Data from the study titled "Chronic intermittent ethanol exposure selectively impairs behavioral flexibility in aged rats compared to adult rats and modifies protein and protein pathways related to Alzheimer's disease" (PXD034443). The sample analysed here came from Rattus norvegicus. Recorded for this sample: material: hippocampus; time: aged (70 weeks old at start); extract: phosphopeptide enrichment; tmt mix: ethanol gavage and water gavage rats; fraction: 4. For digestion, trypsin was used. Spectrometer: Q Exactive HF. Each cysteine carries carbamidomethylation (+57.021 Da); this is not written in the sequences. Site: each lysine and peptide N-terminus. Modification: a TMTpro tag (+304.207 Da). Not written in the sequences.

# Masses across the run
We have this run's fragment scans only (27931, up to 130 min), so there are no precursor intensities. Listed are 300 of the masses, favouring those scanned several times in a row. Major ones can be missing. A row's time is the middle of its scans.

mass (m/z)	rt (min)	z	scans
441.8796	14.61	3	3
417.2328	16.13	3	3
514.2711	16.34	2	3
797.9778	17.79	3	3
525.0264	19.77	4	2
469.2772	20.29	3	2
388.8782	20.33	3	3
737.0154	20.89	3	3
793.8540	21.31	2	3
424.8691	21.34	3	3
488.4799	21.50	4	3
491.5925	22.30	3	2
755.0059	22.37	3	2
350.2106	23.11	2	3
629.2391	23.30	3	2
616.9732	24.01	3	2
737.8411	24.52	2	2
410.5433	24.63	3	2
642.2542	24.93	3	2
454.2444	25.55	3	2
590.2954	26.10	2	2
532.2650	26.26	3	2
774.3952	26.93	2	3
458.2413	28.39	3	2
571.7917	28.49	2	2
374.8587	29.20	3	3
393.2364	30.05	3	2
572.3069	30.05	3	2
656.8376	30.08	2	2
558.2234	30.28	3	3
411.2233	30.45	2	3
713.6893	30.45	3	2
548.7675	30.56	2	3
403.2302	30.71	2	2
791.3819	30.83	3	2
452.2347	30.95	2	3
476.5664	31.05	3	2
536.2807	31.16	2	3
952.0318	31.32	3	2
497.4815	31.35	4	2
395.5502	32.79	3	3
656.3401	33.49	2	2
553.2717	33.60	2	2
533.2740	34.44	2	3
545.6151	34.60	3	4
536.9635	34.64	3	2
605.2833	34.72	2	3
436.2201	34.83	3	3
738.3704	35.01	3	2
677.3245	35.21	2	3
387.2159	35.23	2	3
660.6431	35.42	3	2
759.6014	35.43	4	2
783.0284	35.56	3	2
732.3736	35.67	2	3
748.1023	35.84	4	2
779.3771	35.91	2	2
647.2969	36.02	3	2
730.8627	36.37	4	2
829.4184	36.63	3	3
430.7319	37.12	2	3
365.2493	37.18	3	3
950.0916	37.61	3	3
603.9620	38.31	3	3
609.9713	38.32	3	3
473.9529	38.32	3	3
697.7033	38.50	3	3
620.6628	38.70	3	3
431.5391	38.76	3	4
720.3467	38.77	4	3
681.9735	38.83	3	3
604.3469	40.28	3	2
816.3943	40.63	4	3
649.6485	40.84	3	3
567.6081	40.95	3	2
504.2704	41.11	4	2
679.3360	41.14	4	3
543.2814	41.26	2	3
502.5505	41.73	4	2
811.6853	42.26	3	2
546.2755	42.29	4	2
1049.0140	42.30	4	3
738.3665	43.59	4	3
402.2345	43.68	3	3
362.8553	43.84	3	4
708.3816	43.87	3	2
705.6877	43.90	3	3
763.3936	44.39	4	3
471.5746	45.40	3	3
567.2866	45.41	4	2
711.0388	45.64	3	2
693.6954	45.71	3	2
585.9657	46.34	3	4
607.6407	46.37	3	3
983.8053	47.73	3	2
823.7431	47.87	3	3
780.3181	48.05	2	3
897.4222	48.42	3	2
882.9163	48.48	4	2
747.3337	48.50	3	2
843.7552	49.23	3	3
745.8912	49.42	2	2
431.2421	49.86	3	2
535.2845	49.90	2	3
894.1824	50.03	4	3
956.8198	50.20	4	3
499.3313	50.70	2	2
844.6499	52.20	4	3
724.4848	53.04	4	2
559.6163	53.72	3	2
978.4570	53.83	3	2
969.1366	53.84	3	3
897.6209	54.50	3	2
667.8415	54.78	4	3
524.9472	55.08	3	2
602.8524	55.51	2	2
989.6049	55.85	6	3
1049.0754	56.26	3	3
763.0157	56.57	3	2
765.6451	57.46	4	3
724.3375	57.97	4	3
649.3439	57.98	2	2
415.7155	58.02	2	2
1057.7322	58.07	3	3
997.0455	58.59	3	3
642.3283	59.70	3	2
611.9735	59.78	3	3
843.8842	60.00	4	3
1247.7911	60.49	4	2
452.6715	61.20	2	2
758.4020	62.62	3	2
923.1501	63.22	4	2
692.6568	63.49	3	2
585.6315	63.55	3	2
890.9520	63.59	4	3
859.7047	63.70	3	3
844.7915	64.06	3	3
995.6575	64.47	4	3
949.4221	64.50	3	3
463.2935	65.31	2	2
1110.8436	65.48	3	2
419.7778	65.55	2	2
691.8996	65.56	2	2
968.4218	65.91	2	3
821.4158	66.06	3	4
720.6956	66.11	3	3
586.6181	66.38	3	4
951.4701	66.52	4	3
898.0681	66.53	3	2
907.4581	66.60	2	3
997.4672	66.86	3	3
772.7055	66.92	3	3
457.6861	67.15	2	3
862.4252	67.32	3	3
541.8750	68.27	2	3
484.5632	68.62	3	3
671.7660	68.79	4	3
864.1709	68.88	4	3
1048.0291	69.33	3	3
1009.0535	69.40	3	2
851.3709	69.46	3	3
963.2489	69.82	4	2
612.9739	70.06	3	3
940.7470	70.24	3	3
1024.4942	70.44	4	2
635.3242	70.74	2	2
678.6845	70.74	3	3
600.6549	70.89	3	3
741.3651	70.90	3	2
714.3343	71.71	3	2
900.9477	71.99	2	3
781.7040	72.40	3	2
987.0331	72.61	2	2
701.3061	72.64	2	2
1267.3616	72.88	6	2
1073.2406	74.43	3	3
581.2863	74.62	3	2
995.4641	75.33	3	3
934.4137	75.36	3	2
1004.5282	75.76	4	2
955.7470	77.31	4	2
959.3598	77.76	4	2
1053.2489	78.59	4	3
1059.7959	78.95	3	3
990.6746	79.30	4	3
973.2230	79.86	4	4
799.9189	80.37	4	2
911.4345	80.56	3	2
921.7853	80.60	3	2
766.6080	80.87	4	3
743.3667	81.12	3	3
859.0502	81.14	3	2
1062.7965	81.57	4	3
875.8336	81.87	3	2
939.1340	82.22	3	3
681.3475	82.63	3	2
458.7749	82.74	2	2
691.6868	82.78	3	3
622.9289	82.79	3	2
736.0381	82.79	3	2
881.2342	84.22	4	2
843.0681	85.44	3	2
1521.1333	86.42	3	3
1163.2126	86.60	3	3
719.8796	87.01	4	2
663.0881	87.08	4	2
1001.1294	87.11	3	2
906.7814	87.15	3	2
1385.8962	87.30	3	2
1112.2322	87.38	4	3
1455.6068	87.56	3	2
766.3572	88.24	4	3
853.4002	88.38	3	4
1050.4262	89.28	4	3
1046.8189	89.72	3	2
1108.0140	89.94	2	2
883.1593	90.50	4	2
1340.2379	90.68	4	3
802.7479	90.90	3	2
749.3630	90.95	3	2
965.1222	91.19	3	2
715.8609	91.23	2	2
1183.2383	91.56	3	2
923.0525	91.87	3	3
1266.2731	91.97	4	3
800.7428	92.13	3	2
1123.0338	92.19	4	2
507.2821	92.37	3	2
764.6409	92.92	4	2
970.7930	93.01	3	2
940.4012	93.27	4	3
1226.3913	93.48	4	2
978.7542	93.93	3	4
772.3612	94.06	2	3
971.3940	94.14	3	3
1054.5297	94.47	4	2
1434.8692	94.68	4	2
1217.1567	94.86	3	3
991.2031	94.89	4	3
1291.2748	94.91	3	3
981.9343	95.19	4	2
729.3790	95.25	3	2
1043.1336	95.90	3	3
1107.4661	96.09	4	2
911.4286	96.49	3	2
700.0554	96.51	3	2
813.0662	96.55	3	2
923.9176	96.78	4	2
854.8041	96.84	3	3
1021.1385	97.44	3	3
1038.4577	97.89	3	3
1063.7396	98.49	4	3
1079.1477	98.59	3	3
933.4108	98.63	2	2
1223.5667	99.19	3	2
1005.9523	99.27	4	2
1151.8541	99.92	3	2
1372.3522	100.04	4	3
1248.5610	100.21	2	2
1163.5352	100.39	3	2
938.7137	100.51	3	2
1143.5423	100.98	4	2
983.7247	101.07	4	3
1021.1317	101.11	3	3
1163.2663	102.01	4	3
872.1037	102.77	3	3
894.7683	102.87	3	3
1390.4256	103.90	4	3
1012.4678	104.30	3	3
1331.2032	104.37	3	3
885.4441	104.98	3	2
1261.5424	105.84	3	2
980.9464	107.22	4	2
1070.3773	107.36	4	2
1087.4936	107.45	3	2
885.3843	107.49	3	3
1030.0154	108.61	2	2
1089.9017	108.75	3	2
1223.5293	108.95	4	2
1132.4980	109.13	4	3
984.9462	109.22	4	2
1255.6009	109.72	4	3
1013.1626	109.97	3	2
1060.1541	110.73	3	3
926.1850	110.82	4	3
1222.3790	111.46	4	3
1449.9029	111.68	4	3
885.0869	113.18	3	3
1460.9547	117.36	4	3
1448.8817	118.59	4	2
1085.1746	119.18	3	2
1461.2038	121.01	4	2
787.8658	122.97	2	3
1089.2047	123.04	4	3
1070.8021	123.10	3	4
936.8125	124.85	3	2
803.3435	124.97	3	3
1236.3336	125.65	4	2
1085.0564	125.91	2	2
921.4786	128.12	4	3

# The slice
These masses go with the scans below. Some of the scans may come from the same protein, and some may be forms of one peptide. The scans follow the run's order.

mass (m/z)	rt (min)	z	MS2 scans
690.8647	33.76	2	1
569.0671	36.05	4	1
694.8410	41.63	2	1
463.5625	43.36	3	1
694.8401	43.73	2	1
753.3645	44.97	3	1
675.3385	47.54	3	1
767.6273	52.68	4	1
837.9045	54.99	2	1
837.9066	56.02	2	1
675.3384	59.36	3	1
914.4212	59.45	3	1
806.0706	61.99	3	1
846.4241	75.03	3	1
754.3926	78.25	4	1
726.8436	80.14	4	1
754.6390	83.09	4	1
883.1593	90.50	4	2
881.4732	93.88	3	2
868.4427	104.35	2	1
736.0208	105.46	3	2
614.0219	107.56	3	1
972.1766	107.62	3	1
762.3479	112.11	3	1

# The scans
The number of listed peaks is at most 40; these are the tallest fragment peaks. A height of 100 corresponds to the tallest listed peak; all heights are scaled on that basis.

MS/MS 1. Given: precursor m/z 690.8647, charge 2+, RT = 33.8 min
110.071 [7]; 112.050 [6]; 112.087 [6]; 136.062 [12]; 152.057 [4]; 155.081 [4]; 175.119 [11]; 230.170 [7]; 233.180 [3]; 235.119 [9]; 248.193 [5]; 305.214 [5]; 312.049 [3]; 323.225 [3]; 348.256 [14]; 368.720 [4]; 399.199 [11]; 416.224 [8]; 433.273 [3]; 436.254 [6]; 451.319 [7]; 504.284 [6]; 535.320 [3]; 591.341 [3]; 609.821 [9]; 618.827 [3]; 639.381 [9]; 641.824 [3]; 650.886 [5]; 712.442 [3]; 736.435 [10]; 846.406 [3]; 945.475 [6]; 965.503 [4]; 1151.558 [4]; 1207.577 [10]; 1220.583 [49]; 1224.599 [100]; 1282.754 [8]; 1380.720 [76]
What each peak is: 1380.720 (precursor), 175.119 (y1), 399.199 (y4-NH3), 416.224 (y4), 436.254 (b1), 945.475 (y9), 112.087 (imm(R-NH3)), 305.214 (whole tag), 965.503 (b6), 846.406 (y8), 535.320 (b2)
Candidate: MVSQSQPGSR 90%
Protein: CLIP-associating protein 2 (Clasp2, Q99JD4)

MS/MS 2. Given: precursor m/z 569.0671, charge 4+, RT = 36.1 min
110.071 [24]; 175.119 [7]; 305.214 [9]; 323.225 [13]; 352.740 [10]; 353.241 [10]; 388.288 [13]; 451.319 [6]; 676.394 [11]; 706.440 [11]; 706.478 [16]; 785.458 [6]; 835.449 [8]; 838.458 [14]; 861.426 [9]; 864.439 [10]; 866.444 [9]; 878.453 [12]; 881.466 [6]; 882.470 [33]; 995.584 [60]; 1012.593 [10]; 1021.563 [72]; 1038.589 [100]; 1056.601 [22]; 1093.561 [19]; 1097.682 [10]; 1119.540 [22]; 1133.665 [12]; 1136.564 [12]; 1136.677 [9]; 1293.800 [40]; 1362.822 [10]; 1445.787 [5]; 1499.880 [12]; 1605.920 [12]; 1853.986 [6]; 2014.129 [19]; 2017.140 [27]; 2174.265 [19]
What each peak is: none made
Candidate: none found

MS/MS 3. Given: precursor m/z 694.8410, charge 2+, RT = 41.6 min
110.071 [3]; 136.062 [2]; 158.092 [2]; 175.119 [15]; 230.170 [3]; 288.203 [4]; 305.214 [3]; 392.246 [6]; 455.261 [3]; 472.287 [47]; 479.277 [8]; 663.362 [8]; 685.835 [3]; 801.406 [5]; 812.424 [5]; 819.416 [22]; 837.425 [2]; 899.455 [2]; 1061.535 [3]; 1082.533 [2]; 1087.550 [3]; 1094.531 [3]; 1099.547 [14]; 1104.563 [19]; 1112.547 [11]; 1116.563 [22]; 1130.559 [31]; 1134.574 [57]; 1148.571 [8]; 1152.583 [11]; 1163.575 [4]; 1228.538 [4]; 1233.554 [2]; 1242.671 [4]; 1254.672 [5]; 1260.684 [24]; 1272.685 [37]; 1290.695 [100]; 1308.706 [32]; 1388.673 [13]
What each peak is: 472.287 (y4), 819.416 (b6-H3PO4), 175.119 (y1), 1388.673 (precursor), 479.277 (b2), 663.362 (b4), 392.246 (b1), 812.424 (y8-H3PO4), 288.203 (y2), 455.261 (y4-NH3), 305.214 (whole tag), 685.835 (precursor-H2O^2+), 899.455 (y9-H3PO4), 158.092 (y1-NH3)
Candidate: SSPSSS(ph)PSLR 90%; alternatively SSPSS(ph)SPSLR 10%
Positional isomers that this scan does not fully resolve.
Protein: Protein Aster-A (Gramd1a, Q3KR56)

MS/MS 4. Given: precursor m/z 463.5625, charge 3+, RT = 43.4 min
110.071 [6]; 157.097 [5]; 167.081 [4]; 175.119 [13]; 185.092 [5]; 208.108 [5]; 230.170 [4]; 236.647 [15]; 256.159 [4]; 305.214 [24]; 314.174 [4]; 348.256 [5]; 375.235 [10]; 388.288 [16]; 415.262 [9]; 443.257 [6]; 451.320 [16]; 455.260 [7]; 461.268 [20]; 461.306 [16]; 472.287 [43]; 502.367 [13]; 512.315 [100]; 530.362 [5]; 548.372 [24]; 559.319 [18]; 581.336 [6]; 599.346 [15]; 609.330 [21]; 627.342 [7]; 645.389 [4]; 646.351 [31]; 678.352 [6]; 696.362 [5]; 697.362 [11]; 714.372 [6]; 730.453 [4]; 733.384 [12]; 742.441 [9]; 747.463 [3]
What each peak is: 472.287 (y4), 646.351 (y6), 305.214 (whole tag), 461.268 (b2-H3PO4), 559.319 (y5), 236.647 (y4^2+), 175.119 (y1), 733.384 (y7), 375.235 (y3), 455.260 (y4-NH3)
Candidate: SS(ph)PSSSPSLR 70%; alternatively S(ph)SPSSSPSLR 25%
Positional isomers that this scan does not fully resolve.
Protein: Protein Aster-A (Gramd1a, Q3KR56)

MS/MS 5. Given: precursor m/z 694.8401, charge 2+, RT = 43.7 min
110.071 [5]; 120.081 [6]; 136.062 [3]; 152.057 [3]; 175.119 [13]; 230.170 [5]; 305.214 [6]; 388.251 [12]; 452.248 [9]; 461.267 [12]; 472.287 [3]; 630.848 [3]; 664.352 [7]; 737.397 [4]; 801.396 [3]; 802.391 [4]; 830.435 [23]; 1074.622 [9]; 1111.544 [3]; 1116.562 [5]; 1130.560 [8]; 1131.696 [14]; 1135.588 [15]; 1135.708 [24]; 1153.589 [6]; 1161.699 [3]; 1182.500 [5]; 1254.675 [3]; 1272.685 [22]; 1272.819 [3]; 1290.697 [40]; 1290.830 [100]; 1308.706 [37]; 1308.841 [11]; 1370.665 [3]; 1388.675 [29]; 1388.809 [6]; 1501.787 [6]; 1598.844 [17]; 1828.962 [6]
What each peak is: 1388.675 (precursor), 830.435 (y8), 175.119 (y1), 461.267 (b2-H3PO4), 305.214 (whole tag), 472.287 (y4)
Candidate: SS(ph)PSSSPSLR 70%; alternatively S(ph)SPSSSPSLR 20%
Positional isomers that this scan does not fully resolve.
Protein: Protein Aster-A (Gramd1a, Q3KR56)

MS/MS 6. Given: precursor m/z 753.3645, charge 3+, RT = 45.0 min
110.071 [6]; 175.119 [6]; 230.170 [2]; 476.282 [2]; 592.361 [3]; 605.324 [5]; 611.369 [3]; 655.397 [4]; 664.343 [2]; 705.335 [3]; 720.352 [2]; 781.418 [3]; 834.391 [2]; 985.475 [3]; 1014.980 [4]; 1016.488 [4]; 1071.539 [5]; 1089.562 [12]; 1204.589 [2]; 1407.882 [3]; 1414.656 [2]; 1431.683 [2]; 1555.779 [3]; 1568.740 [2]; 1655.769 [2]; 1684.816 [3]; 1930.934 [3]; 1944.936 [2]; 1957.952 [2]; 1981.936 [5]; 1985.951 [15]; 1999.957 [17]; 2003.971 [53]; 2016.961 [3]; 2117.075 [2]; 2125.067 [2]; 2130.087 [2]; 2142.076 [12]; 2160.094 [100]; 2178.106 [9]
What each peak is: 1089.562 (y9), 175.119 (y1), 110.071 (imm(H)), 1071.539 (b8-H3PO4), 605.324 (y5), 1684.816 (b13-H3PO4), 1555.779 (b12-H3PO4), 592.361 (b3), 1204.589 (y10), 476.282 (y4), 1655.769 (y15-H3PO4), 1568.740 (y14-H3PO4), 1431.683 (y13-H3PO4), 720.352 (y6)
Candidate: SLSHS(ph)ASDVNRDEISTR 60%; alternatively SLSHSAS(ph)DVNRDEISTR 40%
Positional isomers that this scan does not fully resolve.
Protein: Zinc finger protein 37 (Zfp37, O88553)

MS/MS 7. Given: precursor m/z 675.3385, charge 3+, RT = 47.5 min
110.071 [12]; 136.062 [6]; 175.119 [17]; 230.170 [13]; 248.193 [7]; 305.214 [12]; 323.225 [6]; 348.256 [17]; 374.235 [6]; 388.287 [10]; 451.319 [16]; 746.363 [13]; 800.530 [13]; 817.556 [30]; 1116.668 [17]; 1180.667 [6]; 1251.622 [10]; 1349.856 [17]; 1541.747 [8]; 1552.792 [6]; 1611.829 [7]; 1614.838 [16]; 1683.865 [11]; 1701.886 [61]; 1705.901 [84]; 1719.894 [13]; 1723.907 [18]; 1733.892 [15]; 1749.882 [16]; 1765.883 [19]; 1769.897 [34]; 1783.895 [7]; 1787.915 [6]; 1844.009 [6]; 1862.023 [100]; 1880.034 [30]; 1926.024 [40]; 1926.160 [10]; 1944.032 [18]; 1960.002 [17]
What each peak is: 817.556 (y4), 1116.668 (y7-CH4SO), 175.119 (y1), 800.530 (y4-NH3), 746.363 (b4-H3PO4), 305.214 (whole tag), 1180.667 (y7), 1552.792 (y10)
Candidate: S(ph)QEDM(ox)SEPLKR 90%
Protein: CLIP-associating protein 2 (Clasp2, Q99JD4)

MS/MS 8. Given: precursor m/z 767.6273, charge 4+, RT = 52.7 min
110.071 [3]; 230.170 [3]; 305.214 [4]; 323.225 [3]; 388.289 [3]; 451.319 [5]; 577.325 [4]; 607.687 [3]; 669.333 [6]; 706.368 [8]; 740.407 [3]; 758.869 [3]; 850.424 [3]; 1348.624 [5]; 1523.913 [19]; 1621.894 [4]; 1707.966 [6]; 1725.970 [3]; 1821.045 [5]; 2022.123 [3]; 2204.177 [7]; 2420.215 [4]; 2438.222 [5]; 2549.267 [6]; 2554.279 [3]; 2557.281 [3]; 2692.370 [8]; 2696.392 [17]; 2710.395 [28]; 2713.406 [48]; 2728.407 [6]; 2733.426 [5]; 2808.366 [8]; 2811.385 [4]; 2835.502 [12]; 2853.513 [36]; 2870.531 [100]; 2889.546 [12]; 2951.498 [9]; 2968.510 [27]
What each peak is: 1523.913 (y9-H3PO4), 706.368 (b4), 451.319 (y1), 1348.624 (b11-H3PO4), 577.325 (b3), 305.214 (whole tag), 1621.894 (y9), 850.424 (b6), 1725.970 (y11-H3PO4)
Candidate: TGNESGS(ph)NLSDSGS(ph)VKRGDK 45%; alternatively TGNESGS(ph)NLSDS(ph)GSVKRGDK 30%
Positional isomers that this scan does not fully resolve.
Protein: CAP-Gly domain-containing linker protein 2 (Clip2, O55156), if the peptide is right

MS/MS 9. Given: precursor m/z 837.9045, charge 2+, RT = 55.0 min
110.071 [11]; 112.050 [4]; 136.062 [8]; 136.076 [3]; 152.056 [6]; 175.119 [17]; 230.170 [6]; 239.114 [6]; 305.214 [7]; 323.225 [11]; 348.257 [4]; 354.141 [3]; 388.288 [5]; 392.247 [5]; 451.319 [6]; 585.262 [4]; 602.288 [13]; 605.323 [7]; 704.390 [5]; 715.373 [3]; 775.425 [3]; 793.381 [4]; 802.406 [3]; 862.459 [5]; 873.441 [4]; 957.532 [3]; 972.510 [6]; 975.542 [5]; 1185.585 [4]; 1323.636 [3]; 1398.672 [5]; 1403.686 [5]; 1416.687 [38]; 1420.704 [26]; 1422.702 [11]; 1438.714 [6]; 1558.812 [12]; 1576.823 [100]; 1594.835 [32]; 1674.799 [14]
What each peak is: 175.119 (y1), 1674.799 (precursor), 602.288 (y5), 305.214 (whole tag), 605.323 (b4-H3PO4), 972.510 (y9), 392.247 (b1), 862.459 (b7-H3PO4), 975.542 (b8-H3PO4), 704.390 (b5-H3PO4), 585.262 (y5-NH3), 873.441 (y8), 1185.585 (y12-H3PO4), 802.406 (y7), 715.373 (y6), 775.425 (b6-H3PO4)
Candidate: SSGS(ph)VASLPQSDR 70%; alternatively SS(ph)GSVASLPQSDR 25%
Positional isomers that this scan does not fully resolve.
Protein: CLIP-associating protein 2 (Clasp2, Q99JD4)

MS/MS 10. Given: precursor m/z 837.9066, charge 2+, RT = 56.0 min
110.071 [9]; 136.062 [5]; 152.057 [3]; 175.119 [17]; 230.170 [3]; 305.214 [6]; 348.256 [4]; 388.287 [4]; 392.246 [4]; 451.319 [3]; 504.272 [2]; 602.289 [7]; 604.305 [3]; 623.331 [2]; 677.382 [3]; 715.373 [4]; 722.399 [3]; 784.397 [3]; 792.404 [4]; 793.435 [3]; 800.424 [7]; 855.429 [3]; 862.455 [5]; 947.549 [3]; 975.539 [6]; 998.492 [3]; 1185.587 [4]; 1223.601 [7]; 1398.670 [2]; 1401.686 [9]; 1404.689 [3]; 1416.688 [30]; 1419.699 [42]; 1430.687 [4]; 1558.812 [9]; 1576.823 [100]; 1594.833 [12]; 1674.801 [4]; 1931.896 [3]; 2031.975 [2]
What each peak is: 175.119 (y1), 602.289 (y5), 305.214 (whole tag), 975.539 (b8-H3PO4), 862.455 (b7-H3PO4), 1674.801 (precursor), 1185.587 (y12-H3PO4), 715.373 (y6), 392.246 (b1), 784.397 (y7-H3PO4), 793.435 (b6), 855.429 (y8-H3PO4), 722.399 (b5), 623.331 (b4)
Candidate: SSGSVAS(ph)LPQSDR 99%
Protein: CLIP-associating protein 2 (Clasp2, Q99JD4)

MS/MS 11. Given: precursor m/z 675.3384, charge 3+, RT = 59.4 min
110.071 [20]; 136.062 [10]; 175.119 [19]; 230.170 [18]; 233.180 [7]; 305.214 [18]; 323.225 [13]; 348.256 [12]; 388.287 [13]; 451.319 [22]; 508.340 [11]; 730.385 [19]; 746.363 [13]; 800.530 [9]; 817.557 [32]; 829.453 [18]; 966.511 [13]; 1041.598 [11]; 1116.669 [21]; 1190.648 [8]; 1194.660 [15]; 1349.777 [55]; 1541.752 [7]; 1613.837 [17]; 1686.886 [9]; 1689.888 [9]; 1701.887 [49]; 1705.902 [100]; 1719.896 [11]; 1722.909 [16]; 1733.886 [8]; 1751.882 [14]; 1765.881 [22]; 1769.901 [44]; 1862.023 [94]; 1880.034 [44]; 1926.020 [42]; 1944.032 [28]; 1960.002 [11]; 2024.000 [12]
What each peak is: 817.557 (y4), 1116.669 (y7-CH4SO), 175.119 (y1), 305.214 (whole tag), 1751.882 (b10-H3PO4), 746.363 (b4-H3PO4), 2024.000 (precursor), 800.530 (y4-NH3)
Candidate: S(ph)QEDM(ox)SEPLKR 90%
Protein: CLIP-associating protein 2 (Clasp2, Q99JD4)

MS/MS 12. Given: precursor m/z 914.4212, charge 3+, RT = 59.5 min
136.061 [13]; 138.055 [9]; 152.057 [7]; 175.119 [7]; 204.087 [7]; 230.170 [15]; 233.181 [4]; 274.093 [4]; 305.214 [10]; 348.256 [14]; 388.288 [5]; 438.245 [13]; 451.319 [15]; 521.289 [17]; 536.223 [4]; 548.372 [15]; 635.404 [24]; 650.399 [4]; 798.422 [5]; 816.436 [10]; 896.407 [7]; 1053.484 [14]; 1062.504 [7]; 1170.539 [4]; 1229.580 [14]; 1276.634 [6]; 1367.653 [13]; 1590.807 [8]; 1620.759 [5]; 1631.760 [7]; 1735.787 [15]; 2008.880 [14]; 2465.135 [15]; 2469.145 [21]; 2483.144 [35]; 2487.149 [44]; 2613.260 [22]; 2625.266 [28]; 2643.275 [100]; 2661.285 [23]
What each peak is: 635.404 (y3), 521.289 (b2), 451.319 (y1), 548.372 (y2), 1735.787 (b14-H3PO4), 2008.880 (b17-H3PO4), 1053.484 (b7), 1367.653 (b10), 305.214 (whole tag), 1590.807 (y13-H3PO4), 1276.634 (y10-H3PO4), 1620.759 (b13-H3PO4)
Candidate: TDWSSGDASRPSS(ph)DSADSPK 40%; alternatively TDWSSGDASRPS(ph)SDSADSPK 30%; alternatively TDWSSGDASRPSSDS(ph)ADSPK 15%
Positional isomers that this scan does not fully resolve.
Protein: Rho guanine nucleotide exchange factor 12 (Arhgef12, Q5BMA6)

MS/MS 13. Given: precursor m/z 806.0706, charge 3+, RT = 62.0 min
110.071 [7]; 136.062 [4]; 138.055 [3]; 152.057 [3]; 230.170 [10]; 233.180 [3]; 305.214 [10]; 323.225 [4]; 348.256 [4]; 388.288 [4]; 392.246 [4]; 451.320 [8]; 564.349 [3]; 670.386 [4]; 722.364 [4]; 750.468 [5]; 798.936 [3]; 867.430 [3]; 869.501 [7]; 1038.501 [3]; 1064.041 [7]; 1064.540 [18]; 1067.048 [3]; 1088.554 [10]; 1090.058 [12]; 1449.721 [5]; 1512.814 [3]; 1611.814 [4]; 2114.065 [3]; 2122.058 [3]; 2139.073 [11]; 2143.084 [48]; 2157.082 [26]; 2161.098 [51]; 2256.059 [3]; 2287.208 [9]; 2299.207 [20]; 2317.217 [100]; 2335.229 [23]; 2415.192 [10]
What each peak is: 305.214 (whole tag), 451.320 (y1), 869.501 (y5), 1449.721 (b11-H3PO4), 392.246 (b1), 722.364 (b5-H3PO4), 670.386 (y9^2+), 798.936 (y11^2+)
Candidate: SSS(ph)SSQESLNRPFSSK 25%; alternatively SSSSS(ph)QESLNRPFSSK 25%; alternatively SS(ph)SSSQESLNRPFSSK 25%; alternatively SSSS(ph)SQESLNRPFSSK 10%
Positional isomers that this scan does not fully resolve.
Protein: CLIP-associating protein 2 (Clasp2, Q99JD4)

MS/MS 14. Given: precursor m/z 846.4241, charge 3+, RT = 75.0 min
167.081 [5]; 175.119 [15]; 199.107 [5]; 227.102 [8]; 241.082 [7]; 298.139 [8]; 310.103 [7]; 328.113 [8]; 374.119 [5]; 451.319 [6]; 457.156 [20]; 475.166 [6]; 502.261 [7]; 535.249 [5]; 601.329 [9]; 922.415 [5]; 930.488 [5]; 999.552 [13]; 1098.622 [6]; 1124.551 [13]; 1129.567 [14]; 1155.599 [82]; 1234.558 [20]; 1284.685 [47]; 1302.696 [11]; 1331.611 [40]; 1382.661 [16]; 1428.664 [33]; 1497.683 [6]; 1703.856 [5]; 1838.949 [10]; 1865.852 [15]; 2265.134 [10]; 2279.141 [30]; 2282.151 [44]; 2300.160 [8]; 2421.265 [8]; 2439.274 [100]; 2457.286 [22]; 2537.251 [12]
What each peak is: 1155.599 (y10), 1284.685 (b10-H3PO4), 1382.661 (b10), 175.119 (y1), 999.552 (b7-H3PO4), 2537.251 (precursor), 1838.949 (b15-H3PO4), 601.329 (y5), 502.261 (y4), 1098.622 (b8-H3PO4), 930.488 (y8), 1703.856 (y16-H2O)
Candidate: SS(ph)TRPPSVADPQSLEVPTER 30%; alternatively SSTRPPS(ph)VADPQSLEVPTER 25%; alternatively S(ph)STRPPSVADPQSLEVPTER 20%; alternatively SST(ph)RPPSVADPQSLEVPTER 15%
Positional isomers that this scan does not fully resolve.
Protein: WW domain binding protein 1-like (Wbp1l, P0C1G7)

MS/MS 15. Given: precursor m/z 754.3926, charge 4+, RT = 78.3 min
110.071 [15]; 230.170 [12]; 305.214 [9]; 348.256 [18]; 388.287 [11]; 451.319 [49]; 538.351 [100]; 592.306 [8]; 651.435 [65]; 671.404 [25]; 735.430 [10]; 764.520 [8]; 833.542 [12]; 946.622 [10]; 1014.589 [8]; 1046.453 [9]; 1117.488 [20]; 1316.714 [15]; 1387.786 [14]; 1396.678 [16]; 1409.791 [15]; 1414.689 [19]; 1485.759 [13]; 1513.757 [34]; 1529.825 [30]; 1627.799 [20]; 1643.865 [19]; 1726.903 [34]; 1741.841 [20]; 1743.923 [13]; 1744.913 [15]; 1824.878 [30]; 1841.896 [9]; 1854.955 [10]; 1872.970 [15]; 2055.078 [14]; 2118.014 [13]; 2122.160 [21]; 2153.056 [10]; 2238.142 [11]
What each peak is: 538.351 (y2), 651.435 (y3), 451.319 (y1), 1726.903 (y14-H2O), 1513.757 (b11), 1824.878 (b15-H2O), 1529.825 (b12-H3PO4), 1627.799 (b12), 1741.841 (b14), 1414.689 (b10), 1643.865 (b14-H3PO4), 1396.678 (b10-H2O), 1744.913 (y14), 1872.970 (b16-H3PO4), 1316.714 (b10-H3PO4), 110.071 (imm(H)), 1485.759 (a11), 833.542 (y5-H3PO4), 946.622 (y6-H3PO4), 735.430 (b3), 2153.056 (b18-H3PO4), 305.214 (whole tag), 1014.589 (b6-H3PO4), 764.520 (y4), 592.306 (b7^2+)
Candidate: HRHPS(ph)LASSGVNGGTQLS(ph)ILSK 85%; alternatively HRHPSLAS(ph)SGVNGGTQLS(ph)ILSK 10%; alternatively HRHPSLASS(ph)GVNGGTQLS(ph)ILSK 5%
Positional isomers that this scan does not fully resolve.
Protein: Pituitary adenylate cyclase-activating polypeptide type I receptor (Adcyap1r1, P32215)

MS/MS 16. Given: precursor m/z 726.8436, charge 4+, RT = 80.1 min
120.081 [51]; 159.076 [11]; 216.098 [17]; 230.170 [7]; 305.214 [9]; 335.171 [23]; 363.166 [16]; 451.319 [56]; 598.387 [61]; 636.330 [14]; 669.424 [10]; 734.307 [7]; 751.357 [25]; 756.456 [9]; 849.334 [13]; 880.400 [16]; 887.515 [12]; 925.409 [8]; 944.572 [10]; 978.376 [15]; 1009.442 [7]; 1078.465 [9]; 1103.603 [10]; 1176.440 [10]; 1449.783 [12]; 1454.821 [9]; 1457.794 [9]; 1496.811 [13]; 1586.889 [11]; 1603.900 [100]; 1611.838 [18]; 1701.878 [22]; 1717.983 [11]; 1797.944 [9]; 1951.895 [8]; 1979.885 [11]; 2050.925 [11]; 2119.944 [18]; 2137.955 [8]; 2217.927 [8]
What each peak is: 598.387 (y2), 451.319 (y1), 120.081 (imm(F)), 751.357 (b4-H3PO4), 1611.838 (y13), 880.400 (b5-H3PO4), 978.376 (b5), 636.330 (b3-H3PO4), 849.334 (b4), 1496.811 (y12), 1979.885 (b16-H3PO4), 2050.925 (b17-H3PO4), 159.076 (int SA), 669.424 (y3), 1176.440 (b7-H2O), 756.456 (y4), 1797.944 (y15), 305.214 (whole tag), 2137.955 (b18-H3PO4), 2217.927 (b18-H2O), 1009.442 (b6-H3PO4), 734.307 (b3)
Candidate: S(ph)FDDEESVDGNRPSSAASAFK 99%
Protein: CLIP-associating protein 2 (Clasp2, Q99JD4)

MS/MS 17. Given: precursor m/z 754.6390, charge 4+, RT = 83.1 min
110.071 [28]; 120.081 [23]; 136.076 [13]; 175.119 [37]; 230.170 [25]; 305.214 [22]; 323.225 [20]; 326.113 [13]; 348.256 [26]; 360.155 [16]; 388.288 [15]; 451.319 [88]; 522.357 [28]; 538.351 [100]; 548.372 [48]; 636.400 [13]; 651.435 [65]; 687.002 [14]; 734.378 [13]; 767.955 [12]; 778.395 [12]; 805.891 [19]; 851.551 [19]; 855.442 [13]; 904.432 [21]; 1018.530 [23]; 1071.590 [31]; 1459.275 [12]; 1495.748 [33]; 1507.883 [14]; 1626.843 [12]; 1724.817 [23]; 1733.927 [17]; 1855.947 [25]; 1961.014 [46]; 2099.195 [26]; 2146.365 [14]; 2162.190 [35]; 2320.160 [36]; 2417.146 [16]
Compared with scan 15, the neutral mass is about 0.99 Da heavier. Recurring here: that scan's y1, y2 and y3.
What each peak is: 538.351 (y2), 451.319 (y1), 651.435 (y3), 2320.160 (y20-H3PO4), 1495.748 (b11-H3PO4), 110.071 (imm(H)), 1724.817 (b14-H3PO4), 305.214 (whole tag), 805.891 (b12-H3PO4^2+), 851.551 (y5)
Candidate: HRHPS(ph)LAS(ph)SGVN(deam)GGTQLSILSK 90%
Protein: Pituitary adenylate cyclase-activating polypeptide type I receptor (Adcyap1r1, P32215)

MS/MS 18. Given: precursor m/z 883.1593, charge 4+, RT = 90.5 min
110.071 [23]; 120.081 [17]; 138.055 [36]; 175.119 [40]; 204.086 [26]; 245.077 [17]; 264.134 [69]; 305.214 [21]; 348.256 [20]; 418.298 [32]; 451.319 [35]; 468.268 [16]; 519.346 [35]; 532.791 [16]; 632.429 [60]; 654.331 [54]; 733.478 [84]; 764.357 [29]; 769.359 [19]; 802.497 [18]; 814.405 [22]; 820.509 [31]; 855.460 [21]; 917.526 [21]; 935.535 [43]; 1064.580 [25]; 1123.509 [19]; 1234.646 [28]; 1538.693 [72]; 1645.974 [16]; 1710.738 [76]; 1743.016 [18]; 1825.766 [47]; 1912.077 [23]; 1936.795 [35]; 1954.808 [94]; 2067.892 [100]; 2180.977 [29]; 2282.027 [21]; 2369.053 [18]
What each peak is: 733.478 (b4), 1538.693 (y15-H3PO4), 632.429 (b3), 654.331 (y6), 935.535 (b6), 175.119 (y1), 519.346 (b2), 418.298 (b1), 820.509 (b5), 1234.646 (b9-H2O), 1064.580 (b7), 110.071 (imm(H)), 305.214 (whole tag), 917.526 (b6-H2O), 1123.509 (y11-H3PO4), 769.359 (y7), 802.497 (b5-H2O), 245.077 (int DE), 468.268 (y4)
Candidate: LTLTSDESTLIEDGNGRSDGS(ph)LDDGEGVHR 65%; alternatively LTLTSDES(ph)TLIEDGNGRSDGSLDDGEGVHR 10%; alternatively LTLTSDESTLIEDGNGRS(ph)DGSLDDGEGVHR 5%
Positional isomers that this scan does not fully resolve.
Protein: Serine incorporator 1 (Serinc1, Q7TNK0)

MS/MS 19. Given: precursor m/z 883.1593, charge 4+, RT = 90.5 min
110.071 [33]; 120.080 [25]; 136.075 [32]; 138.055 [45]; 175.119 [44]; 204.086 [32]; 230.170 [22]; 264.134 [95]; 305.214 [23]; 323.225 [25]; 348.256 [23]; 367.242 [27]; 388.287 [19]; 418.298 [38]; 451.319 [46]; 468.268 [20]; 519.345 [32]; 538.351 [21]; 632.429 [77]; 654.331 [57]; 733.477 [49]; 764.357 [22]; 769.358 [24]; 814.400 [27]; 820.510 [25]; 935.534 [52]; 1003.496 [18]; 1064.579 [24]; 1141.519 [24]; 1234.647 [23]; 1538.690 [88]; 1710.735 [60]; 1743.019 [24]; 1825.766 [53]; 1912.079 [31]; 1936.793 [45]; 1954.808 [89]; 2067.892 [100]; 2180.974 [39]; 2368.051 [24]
What each peak is: 2067.892 (y20-NH3), 1954.808 (y19-NH3), 1538.690 (y15-H2O), 632.429 (b3), 1710.735 (y17-NH3), 654.331 (y6), 1825.766 (y18-NH3), 935.534 (b6), 733.477 (b4), 175.119 (y1), 2180.974 (y21-NH3), 418.298 (b1), 110.071 (imm(H)), 519.345 (b2), 820.510 (b5), 1141.519 (y11), 1064.579 (b7), 769.358 (y7), 305.214 (whole tag), 1234.647 (b9-H3PO4), 468.268 (y4)
Candidate: LTLTSDES(ph)TLIEDGNGRSDGSLDDGEGVHR 45%; alternatively LTLTSDESTLIEDGNGRS(ph)DGSLDDGEGVHR 25%; alternatively LTLTSDEST(ph)LIEDGNGRSDGSLDDGEGVHR 15%
Positional isomers that this scan does not fully resolve.
Protein: Serine incorporator 1 (Serinc1, Q7TNK0)

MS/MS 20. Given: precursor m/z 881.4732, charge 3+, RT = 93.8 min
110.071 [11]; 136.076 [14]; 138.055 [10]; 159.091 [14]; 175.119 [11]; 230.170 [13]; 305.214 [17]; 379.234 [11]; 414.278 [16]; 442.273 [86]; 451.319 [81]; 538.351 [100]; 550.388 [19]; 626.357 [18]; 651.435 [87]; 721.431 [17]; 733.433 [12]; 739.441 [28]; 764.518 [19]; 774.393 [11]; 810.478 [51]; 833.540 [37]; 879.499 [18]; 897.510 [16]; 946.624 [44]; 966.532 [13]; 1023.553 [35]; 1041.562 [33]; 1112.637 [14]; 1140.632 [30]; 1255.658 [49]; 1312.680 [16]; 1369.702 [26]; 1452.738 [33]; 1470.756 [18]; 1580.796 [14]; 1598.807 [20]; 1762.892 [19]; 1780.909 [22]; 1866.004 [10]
Compared with scan 17, the neutral mass is about 373.13 Da lighter. Shared peaks include scan 17's y1, y2 and y3.
What each peak is: 538.351 (y2), 651.435 (y3), 442.273 (b1), 451.319 (y1), 810.478 (b5), 1255.658 (b10), 946.624 (y6-H3PO4), 833.540 (y5-H3PO4), 1023.553 (b8-H2O), 1452.738 (b13-H2O), 1041.562 (b8), 1140.632 (b9), 739.441 (b4), 1369.702 (b12), 1780.909 (b16-H3PO4), 1598.807 (b14), 764.518 (y4), 1470.756 (b13), 879.499 (b6-H2O), 626.357 (b3), 305.214 (whole tag), 721.431 (b4-H2O), 414.278 (a1), 897.510 (b6), 1312.680 (b11), 1580.796 (b14-H2O), 1112.637 (a9), 966.532 (b7-H2O), 110.071 (imm(H))
Candidate: HPSLASSGVN(deam)GGTQLS(ph)ILSK 90%
Protein: Pituitary adenylate cyclase-activating polypeptide type I receptor (Adcyap1r1, P32215)

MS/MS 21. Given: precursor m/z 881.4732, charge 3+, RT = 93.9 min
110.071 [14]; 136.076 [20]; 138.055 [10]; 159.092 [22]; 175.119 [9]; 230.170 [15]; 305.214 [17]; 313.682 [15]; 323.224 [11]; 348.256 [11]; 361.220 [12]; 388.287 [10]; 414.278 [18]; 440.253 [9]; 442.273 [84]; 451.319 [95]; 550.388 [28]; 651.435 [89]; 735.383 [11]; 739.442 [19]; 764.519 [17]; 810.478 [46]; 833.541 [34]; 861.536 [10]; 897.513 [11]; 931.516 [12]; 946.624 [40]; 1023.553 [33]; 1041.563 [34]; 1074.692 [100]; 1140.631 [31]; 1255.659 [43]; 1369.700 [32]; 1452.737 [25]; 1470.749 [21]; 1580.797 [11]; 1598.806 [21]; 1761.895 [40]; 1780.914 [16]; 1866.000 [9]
Same precursor as scan 20 and at about the same time. Recurring here: that scan's b9, b10, b12, b13, b14, y1, y3 and y4.
What each peak is: 1074.692 (y7-H3PO4), 451.319 (y1), 651.435 (y3), 442.273 (b1), 810.478 (b5), 1255.659 (b10), 946.624 (y6-H3PO4), 833.541 (y5-H3PO4), 1041.563 (b8), 1023.553 (b8-H2O), 1369.700 (b12), 1140.631 (b9), 1452.737 (b13-H2O), 1470.749 (b13), 1598.806 (b14), 739.442 (b4), 414.278 (a1), 764.519 (y4), 305.214 (whole tag), 1780.914 (b16-H3PO4), 313.682 (b3^2+), 110.071 (imm(H)), 931.516 (y5), 361.220 (b4-H2O^2+), 1580.797 (b14-H2O), 897.513 (b6), 440.253 (b6-H2O^2+)
Candidate: HPSLASSGVN(deam)GGTQLS(ph)ILSK 90%
Protein: Pituitary adenylate cyclase-activating polypeptide type I receptor (Adcyap1r1, P32215)

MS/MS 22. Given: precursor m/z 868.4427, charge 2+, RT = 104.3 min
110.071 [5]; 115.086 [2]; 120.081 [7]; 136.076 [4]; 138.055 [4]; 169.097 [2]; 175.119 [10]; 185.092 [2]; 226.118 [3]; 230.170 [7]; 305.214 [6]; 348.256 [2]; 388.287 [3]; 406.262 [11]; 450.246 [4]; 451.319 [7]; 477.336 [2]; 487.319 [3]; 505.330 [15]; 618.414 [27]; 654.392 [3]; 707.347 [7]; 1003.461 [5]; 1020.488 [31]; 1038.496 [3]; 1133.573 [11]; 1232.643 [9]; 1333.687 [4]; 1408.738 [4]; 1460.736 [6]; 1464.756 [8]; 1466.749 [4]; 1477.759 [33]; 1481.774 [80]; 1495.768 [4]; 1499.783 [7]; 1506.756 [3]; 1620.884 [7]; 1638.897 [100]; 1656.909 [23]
What each peak is: 1020.488 (y8-H3PO4), 618.414 (b3), 505.330 (b2), 406.262 (b1), 1133.573 (y9-H3PO4), 175.119 (y1), 1232.643 (y10-H3PO4), 707.347 (y5), 120.081 (imm(F)), 305.214 (whole tag), 450.246 (y3), 487.319 (b2-H2O), 477.336 (a2)
Candidate: TVLPFS(ph)QEFQR 99%
Protein: a variant or close relative of Cytoplasmic FMR1-interacting protein (Cyfip2, A0A0G2JT63)

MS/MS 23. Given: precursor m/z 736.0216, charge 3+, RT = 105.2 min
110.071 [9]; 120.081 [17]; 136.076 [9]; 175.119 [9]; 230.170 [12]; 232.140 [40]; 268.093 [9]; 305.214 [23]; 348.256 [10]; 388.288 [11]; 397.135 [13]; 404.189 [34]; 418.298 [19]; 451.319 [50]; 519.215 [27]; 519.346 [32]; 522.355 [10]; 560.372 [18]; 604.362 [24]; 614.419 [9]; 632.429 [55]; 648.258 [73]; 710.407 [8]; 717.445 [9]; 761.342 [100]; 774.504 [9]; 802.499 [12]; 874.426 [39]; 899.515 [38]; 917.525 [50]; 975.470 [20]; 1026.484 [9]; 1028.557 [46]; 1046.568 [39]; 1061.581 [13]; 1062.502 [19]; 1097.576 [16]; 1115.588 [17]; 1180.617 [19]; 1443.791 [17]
What each peak is: 761.342 (y7), 648.258 (y6), 632.429 (b3), 917.525 (b6-H3PO4), 232.140 (y2), 1046.568 (b7-H3PO4), 874.426 (y8), 404.189 (y4), 519.346 (b2), 519.215 (y5), 305.214 (whole tag), 975.470 (y9), 1062.502 (y10), 418.298 (b1), 802.499 (b5-H3PO4), 614.419 (b3-H2O), 175.119 (y1)
Candidate: LTLTS(ph)DESTLIEDGN(deam)GR 90%
Protein: Serine incorporator 1 (Serinc1, Q7TNK0)

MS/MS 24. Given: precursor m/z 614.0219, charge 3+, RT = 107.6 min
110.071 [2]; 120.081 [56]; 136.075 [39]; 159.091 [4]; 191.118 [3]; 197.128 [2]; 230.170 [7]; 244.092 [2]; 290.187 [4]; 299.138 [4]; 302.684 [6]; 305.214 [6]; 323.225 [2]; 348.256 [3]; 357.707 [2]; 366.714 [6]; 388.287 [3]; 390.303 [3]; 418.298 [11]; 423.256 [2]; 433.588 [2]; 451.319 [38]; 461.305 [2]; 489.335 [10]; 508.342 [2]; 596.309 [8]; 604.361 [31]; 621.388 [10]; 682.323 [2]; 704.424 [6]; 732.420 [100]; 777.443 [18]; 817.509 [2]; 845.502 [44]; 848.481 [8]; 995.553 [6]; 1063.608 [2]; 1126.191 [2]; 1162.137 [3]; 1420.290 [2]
What each peak is: 732.420 (b4), 120.081 (imm(F)), 845.502 (b5), 136.075 (imm(Y)), 451.319 (y1), 604.361 (b3), 777.443 (y3), 418.298 (b1), 489.335 (b2), 848.481 (y4), 995.553 (y5), 305.214 (whole tag), 704.424 (a4), 390.303 (a1), 244.092 (int DQ), 817.509 (a5), 1063.608 (b7)
Candidate: LADQIFAYYK 99%
Protein: Cytoplasmic FMR1-interacting protein (Cyfip2, A0A0G2JT63)

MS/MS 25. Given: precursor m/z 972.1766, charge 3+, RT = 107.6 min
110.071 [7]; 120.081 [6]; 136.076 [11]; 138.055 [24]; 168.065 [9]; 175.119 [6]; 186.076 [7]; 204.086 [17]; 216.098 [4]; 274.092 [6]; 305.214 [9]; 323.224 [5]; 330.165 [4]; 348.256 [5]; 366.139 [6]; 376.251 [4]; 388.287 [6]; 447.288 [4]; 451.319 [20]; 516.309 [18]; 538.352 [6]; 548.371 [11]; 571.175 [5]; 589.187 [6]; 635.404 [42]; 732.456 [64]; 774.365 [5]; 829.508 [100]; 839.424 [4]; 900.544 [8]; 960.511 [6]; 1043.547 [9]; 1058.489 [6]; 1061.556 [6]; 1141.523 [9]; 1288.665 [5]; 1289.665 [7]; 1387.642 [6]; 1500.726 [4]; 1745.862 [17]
What each peak is: 829.508 (y5), 732.456 (y4), 635.404 (y3), 451.319 (y1), 516.309 (b3-H3PO4), 136.076 (imm(Y)), 305.214 (whole tag), 1141.523 (b8-H2O), 900.544 (y6), 1289.665 (b10-H3PO4), 1061.556 (b8-H3PO4), 1387.642 (b10), 1058.489 (b7), 538.352 (y2), 960.511 (b7-H3PO4), 348.256 (a1), 376.251 (b1), 330.165 (int TLD), 216.098 (int SQ), 447.288 (b2), 1500.726 (b11)
Candidate: AAS(ph)PPSYTLDLGESQLAPPPSK 98%
Protein: Striatin interacting protein 2 (Strip2, A0A8I6G7M4)

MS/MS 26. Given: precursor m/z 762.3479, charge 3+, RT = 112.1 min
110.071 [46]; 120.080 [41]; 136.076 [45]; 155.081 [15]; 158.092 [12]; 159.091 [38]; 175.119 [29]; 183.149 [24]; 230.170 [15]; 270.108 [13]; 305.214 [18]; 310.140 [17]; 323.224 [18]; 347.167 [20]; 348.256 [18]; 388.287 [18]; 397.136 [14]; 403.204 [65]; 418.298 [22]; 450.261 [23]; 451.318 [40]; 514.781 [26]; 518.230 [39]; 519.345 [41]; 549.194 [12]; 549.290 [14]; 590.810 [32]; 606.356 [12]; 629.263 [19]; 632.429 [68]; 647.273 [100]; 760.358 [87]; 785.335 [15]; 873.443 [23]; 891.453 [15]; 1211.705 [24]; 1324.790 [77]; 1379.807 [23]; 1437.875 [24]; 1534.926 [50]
What each peak is: 647.273 (y6), 760.358 (y7), 632.429 (b3), 403.204 (y4), 519.345 (b2), 518.230 (y5), 175.119 (y1), 873.443 (y8), 418.298 (b1), 629.263 (y6-H2O), 305.214 (whole tag), 158.092 (y1-NH3)
Candidate: LTLTS(ph)DES(ph)TLIEDGNGR 45%; alternatively LTLT(ph)S(ph)DESTLIEDGNGR 15%; alternatively LTLT(ph)SDES(ph)TLIEDGNGR 15%; alternatively LTLTS(ph)DEST(ph)LIEDGNGR 10%
Positional isomers that this scan does not fully resolve.
Protein: Serine incorporator 1 (Serinc1, Q7TNK0)

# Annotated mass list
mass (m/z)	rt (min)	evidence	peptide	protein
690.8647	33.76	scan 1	MVSQSQPGSR	Clasp2
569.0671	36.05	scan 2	unlabelled	-
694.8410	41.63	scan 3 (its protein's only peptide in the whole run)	SSPSSS(ph)PSLR (site uncertain)	Gramd1a (rests on one peptide)
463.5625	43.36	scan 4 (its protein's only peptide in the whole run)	SS(ph)PSSSPSLR (site uncertain)	Gramd1a (rests on one peptide)
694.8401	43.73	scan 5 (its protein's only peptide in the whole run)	SS(ph)PSSSPSLR (site uncertain)	Gramd1a (rests on one peptide)
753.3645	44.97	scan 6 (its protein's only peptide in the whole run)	SLSHS(ph)ASDVNRDEISTR (site uncertain)	Zfp37 (rests on one peptide)
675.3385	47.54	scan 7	S(ph)QEDM(ox)SEPLKR	Clasp2
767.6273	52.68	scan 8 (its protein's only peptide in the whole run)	TGNESGS(ph)NLSDSGS(ph)VKRGDK (only a guess)	Clip2, if the peptide is right (rests on one peptide)
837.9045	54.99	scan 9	SSGS(ph)VASLPQSDR (site uncertain)	Clasp2
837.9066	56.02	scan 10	SSGSVAS(ph)LPQSDR	Clasp2
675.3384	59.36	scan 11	S(ph)QEDM(ox)SEPLKR	Clasp2
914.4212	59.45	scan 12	TDWSSGDASRPSS(ph)DSADSPK (site uncertain)	Arhgef12
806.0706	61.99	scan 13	SSS(ph)SSQESLNRPFSSK (site uncertain)	Clasp2
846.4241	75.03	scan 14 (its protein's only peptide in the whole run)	SS(ph)TRPPSVADPQSLEVPTER (site uncertain)	Wbp1l (rests on one peptide)
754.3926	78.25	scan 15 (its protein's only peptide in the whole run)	HRHPS(ph)LASSGVNGGTQLS(ph)ILSK (site uncertain)	Adcyap1r1 (rests on one peptide)
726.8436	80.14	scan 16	S(ph)FDDEESVDGNRPSSAASAFK	Clasp2
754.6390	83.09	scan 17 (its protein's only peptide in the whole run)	HRHPS(ph)LAS(ph)SGVN(deam)GGTQLSILSK	Adcyap1r1 (rests on one peptide)
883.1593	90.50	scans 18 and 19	LTLTSDESTLIEDGNGRSDGS(ph)LDDGEGVHR (site uncertain)	Serinc1
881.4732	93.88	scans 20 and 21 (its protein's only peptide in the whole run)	HPSLASSGVN(deam)GGTQLS(ph)ILSK	Adcyap1r1 (rests on one peptide)
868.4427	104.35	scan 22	TVLPFS(ph)QEFQR	a variant or close relative of Cyfip2
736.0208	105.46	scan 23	LTLTS(ph)DESTLIEDGN(deam)GR	Serinc1
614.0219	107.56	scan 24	LADQIFAYYK	Cyfip2
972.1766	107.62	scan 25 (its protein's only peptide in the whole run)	AAS(ph)PPSYTLDLGESQLAPPPSK	Strip2 (rests on one peptide)
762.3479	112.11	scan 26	LTLTS(ph)DES(ph)TLIEDGNGR (site uncertain)	Serinc1

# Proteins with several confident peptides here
- Scans 1, 7, 9, 10, 11, 13 and 16: 5 peptides of CLIP-associating protein 2 (Clasp2, Q99JD4). These scans cover residues 14-34, 316-344, 457-466 and 947-957 of its 1286 residues.
- Scans 15, 17, 20 and 21: 2 peptides of Pituitary adenylate cyclase-activating polypeptide type I receptor (Adcyap1r1, P32215). These scans cover residues 485-506 of its 523 residues.
- Scans 18, 19, 23 and 26: 2 peptides of Serine incorporator 1 (Serinc1, Q7TNK0). These scans cover residues 344-373 of its 453 residues.
- Scans 22 and 24: 2 peptides of Cytoplasmic FMR1-interacting protein (Cyfip2, A0A0G2JT63) or of its close relatives.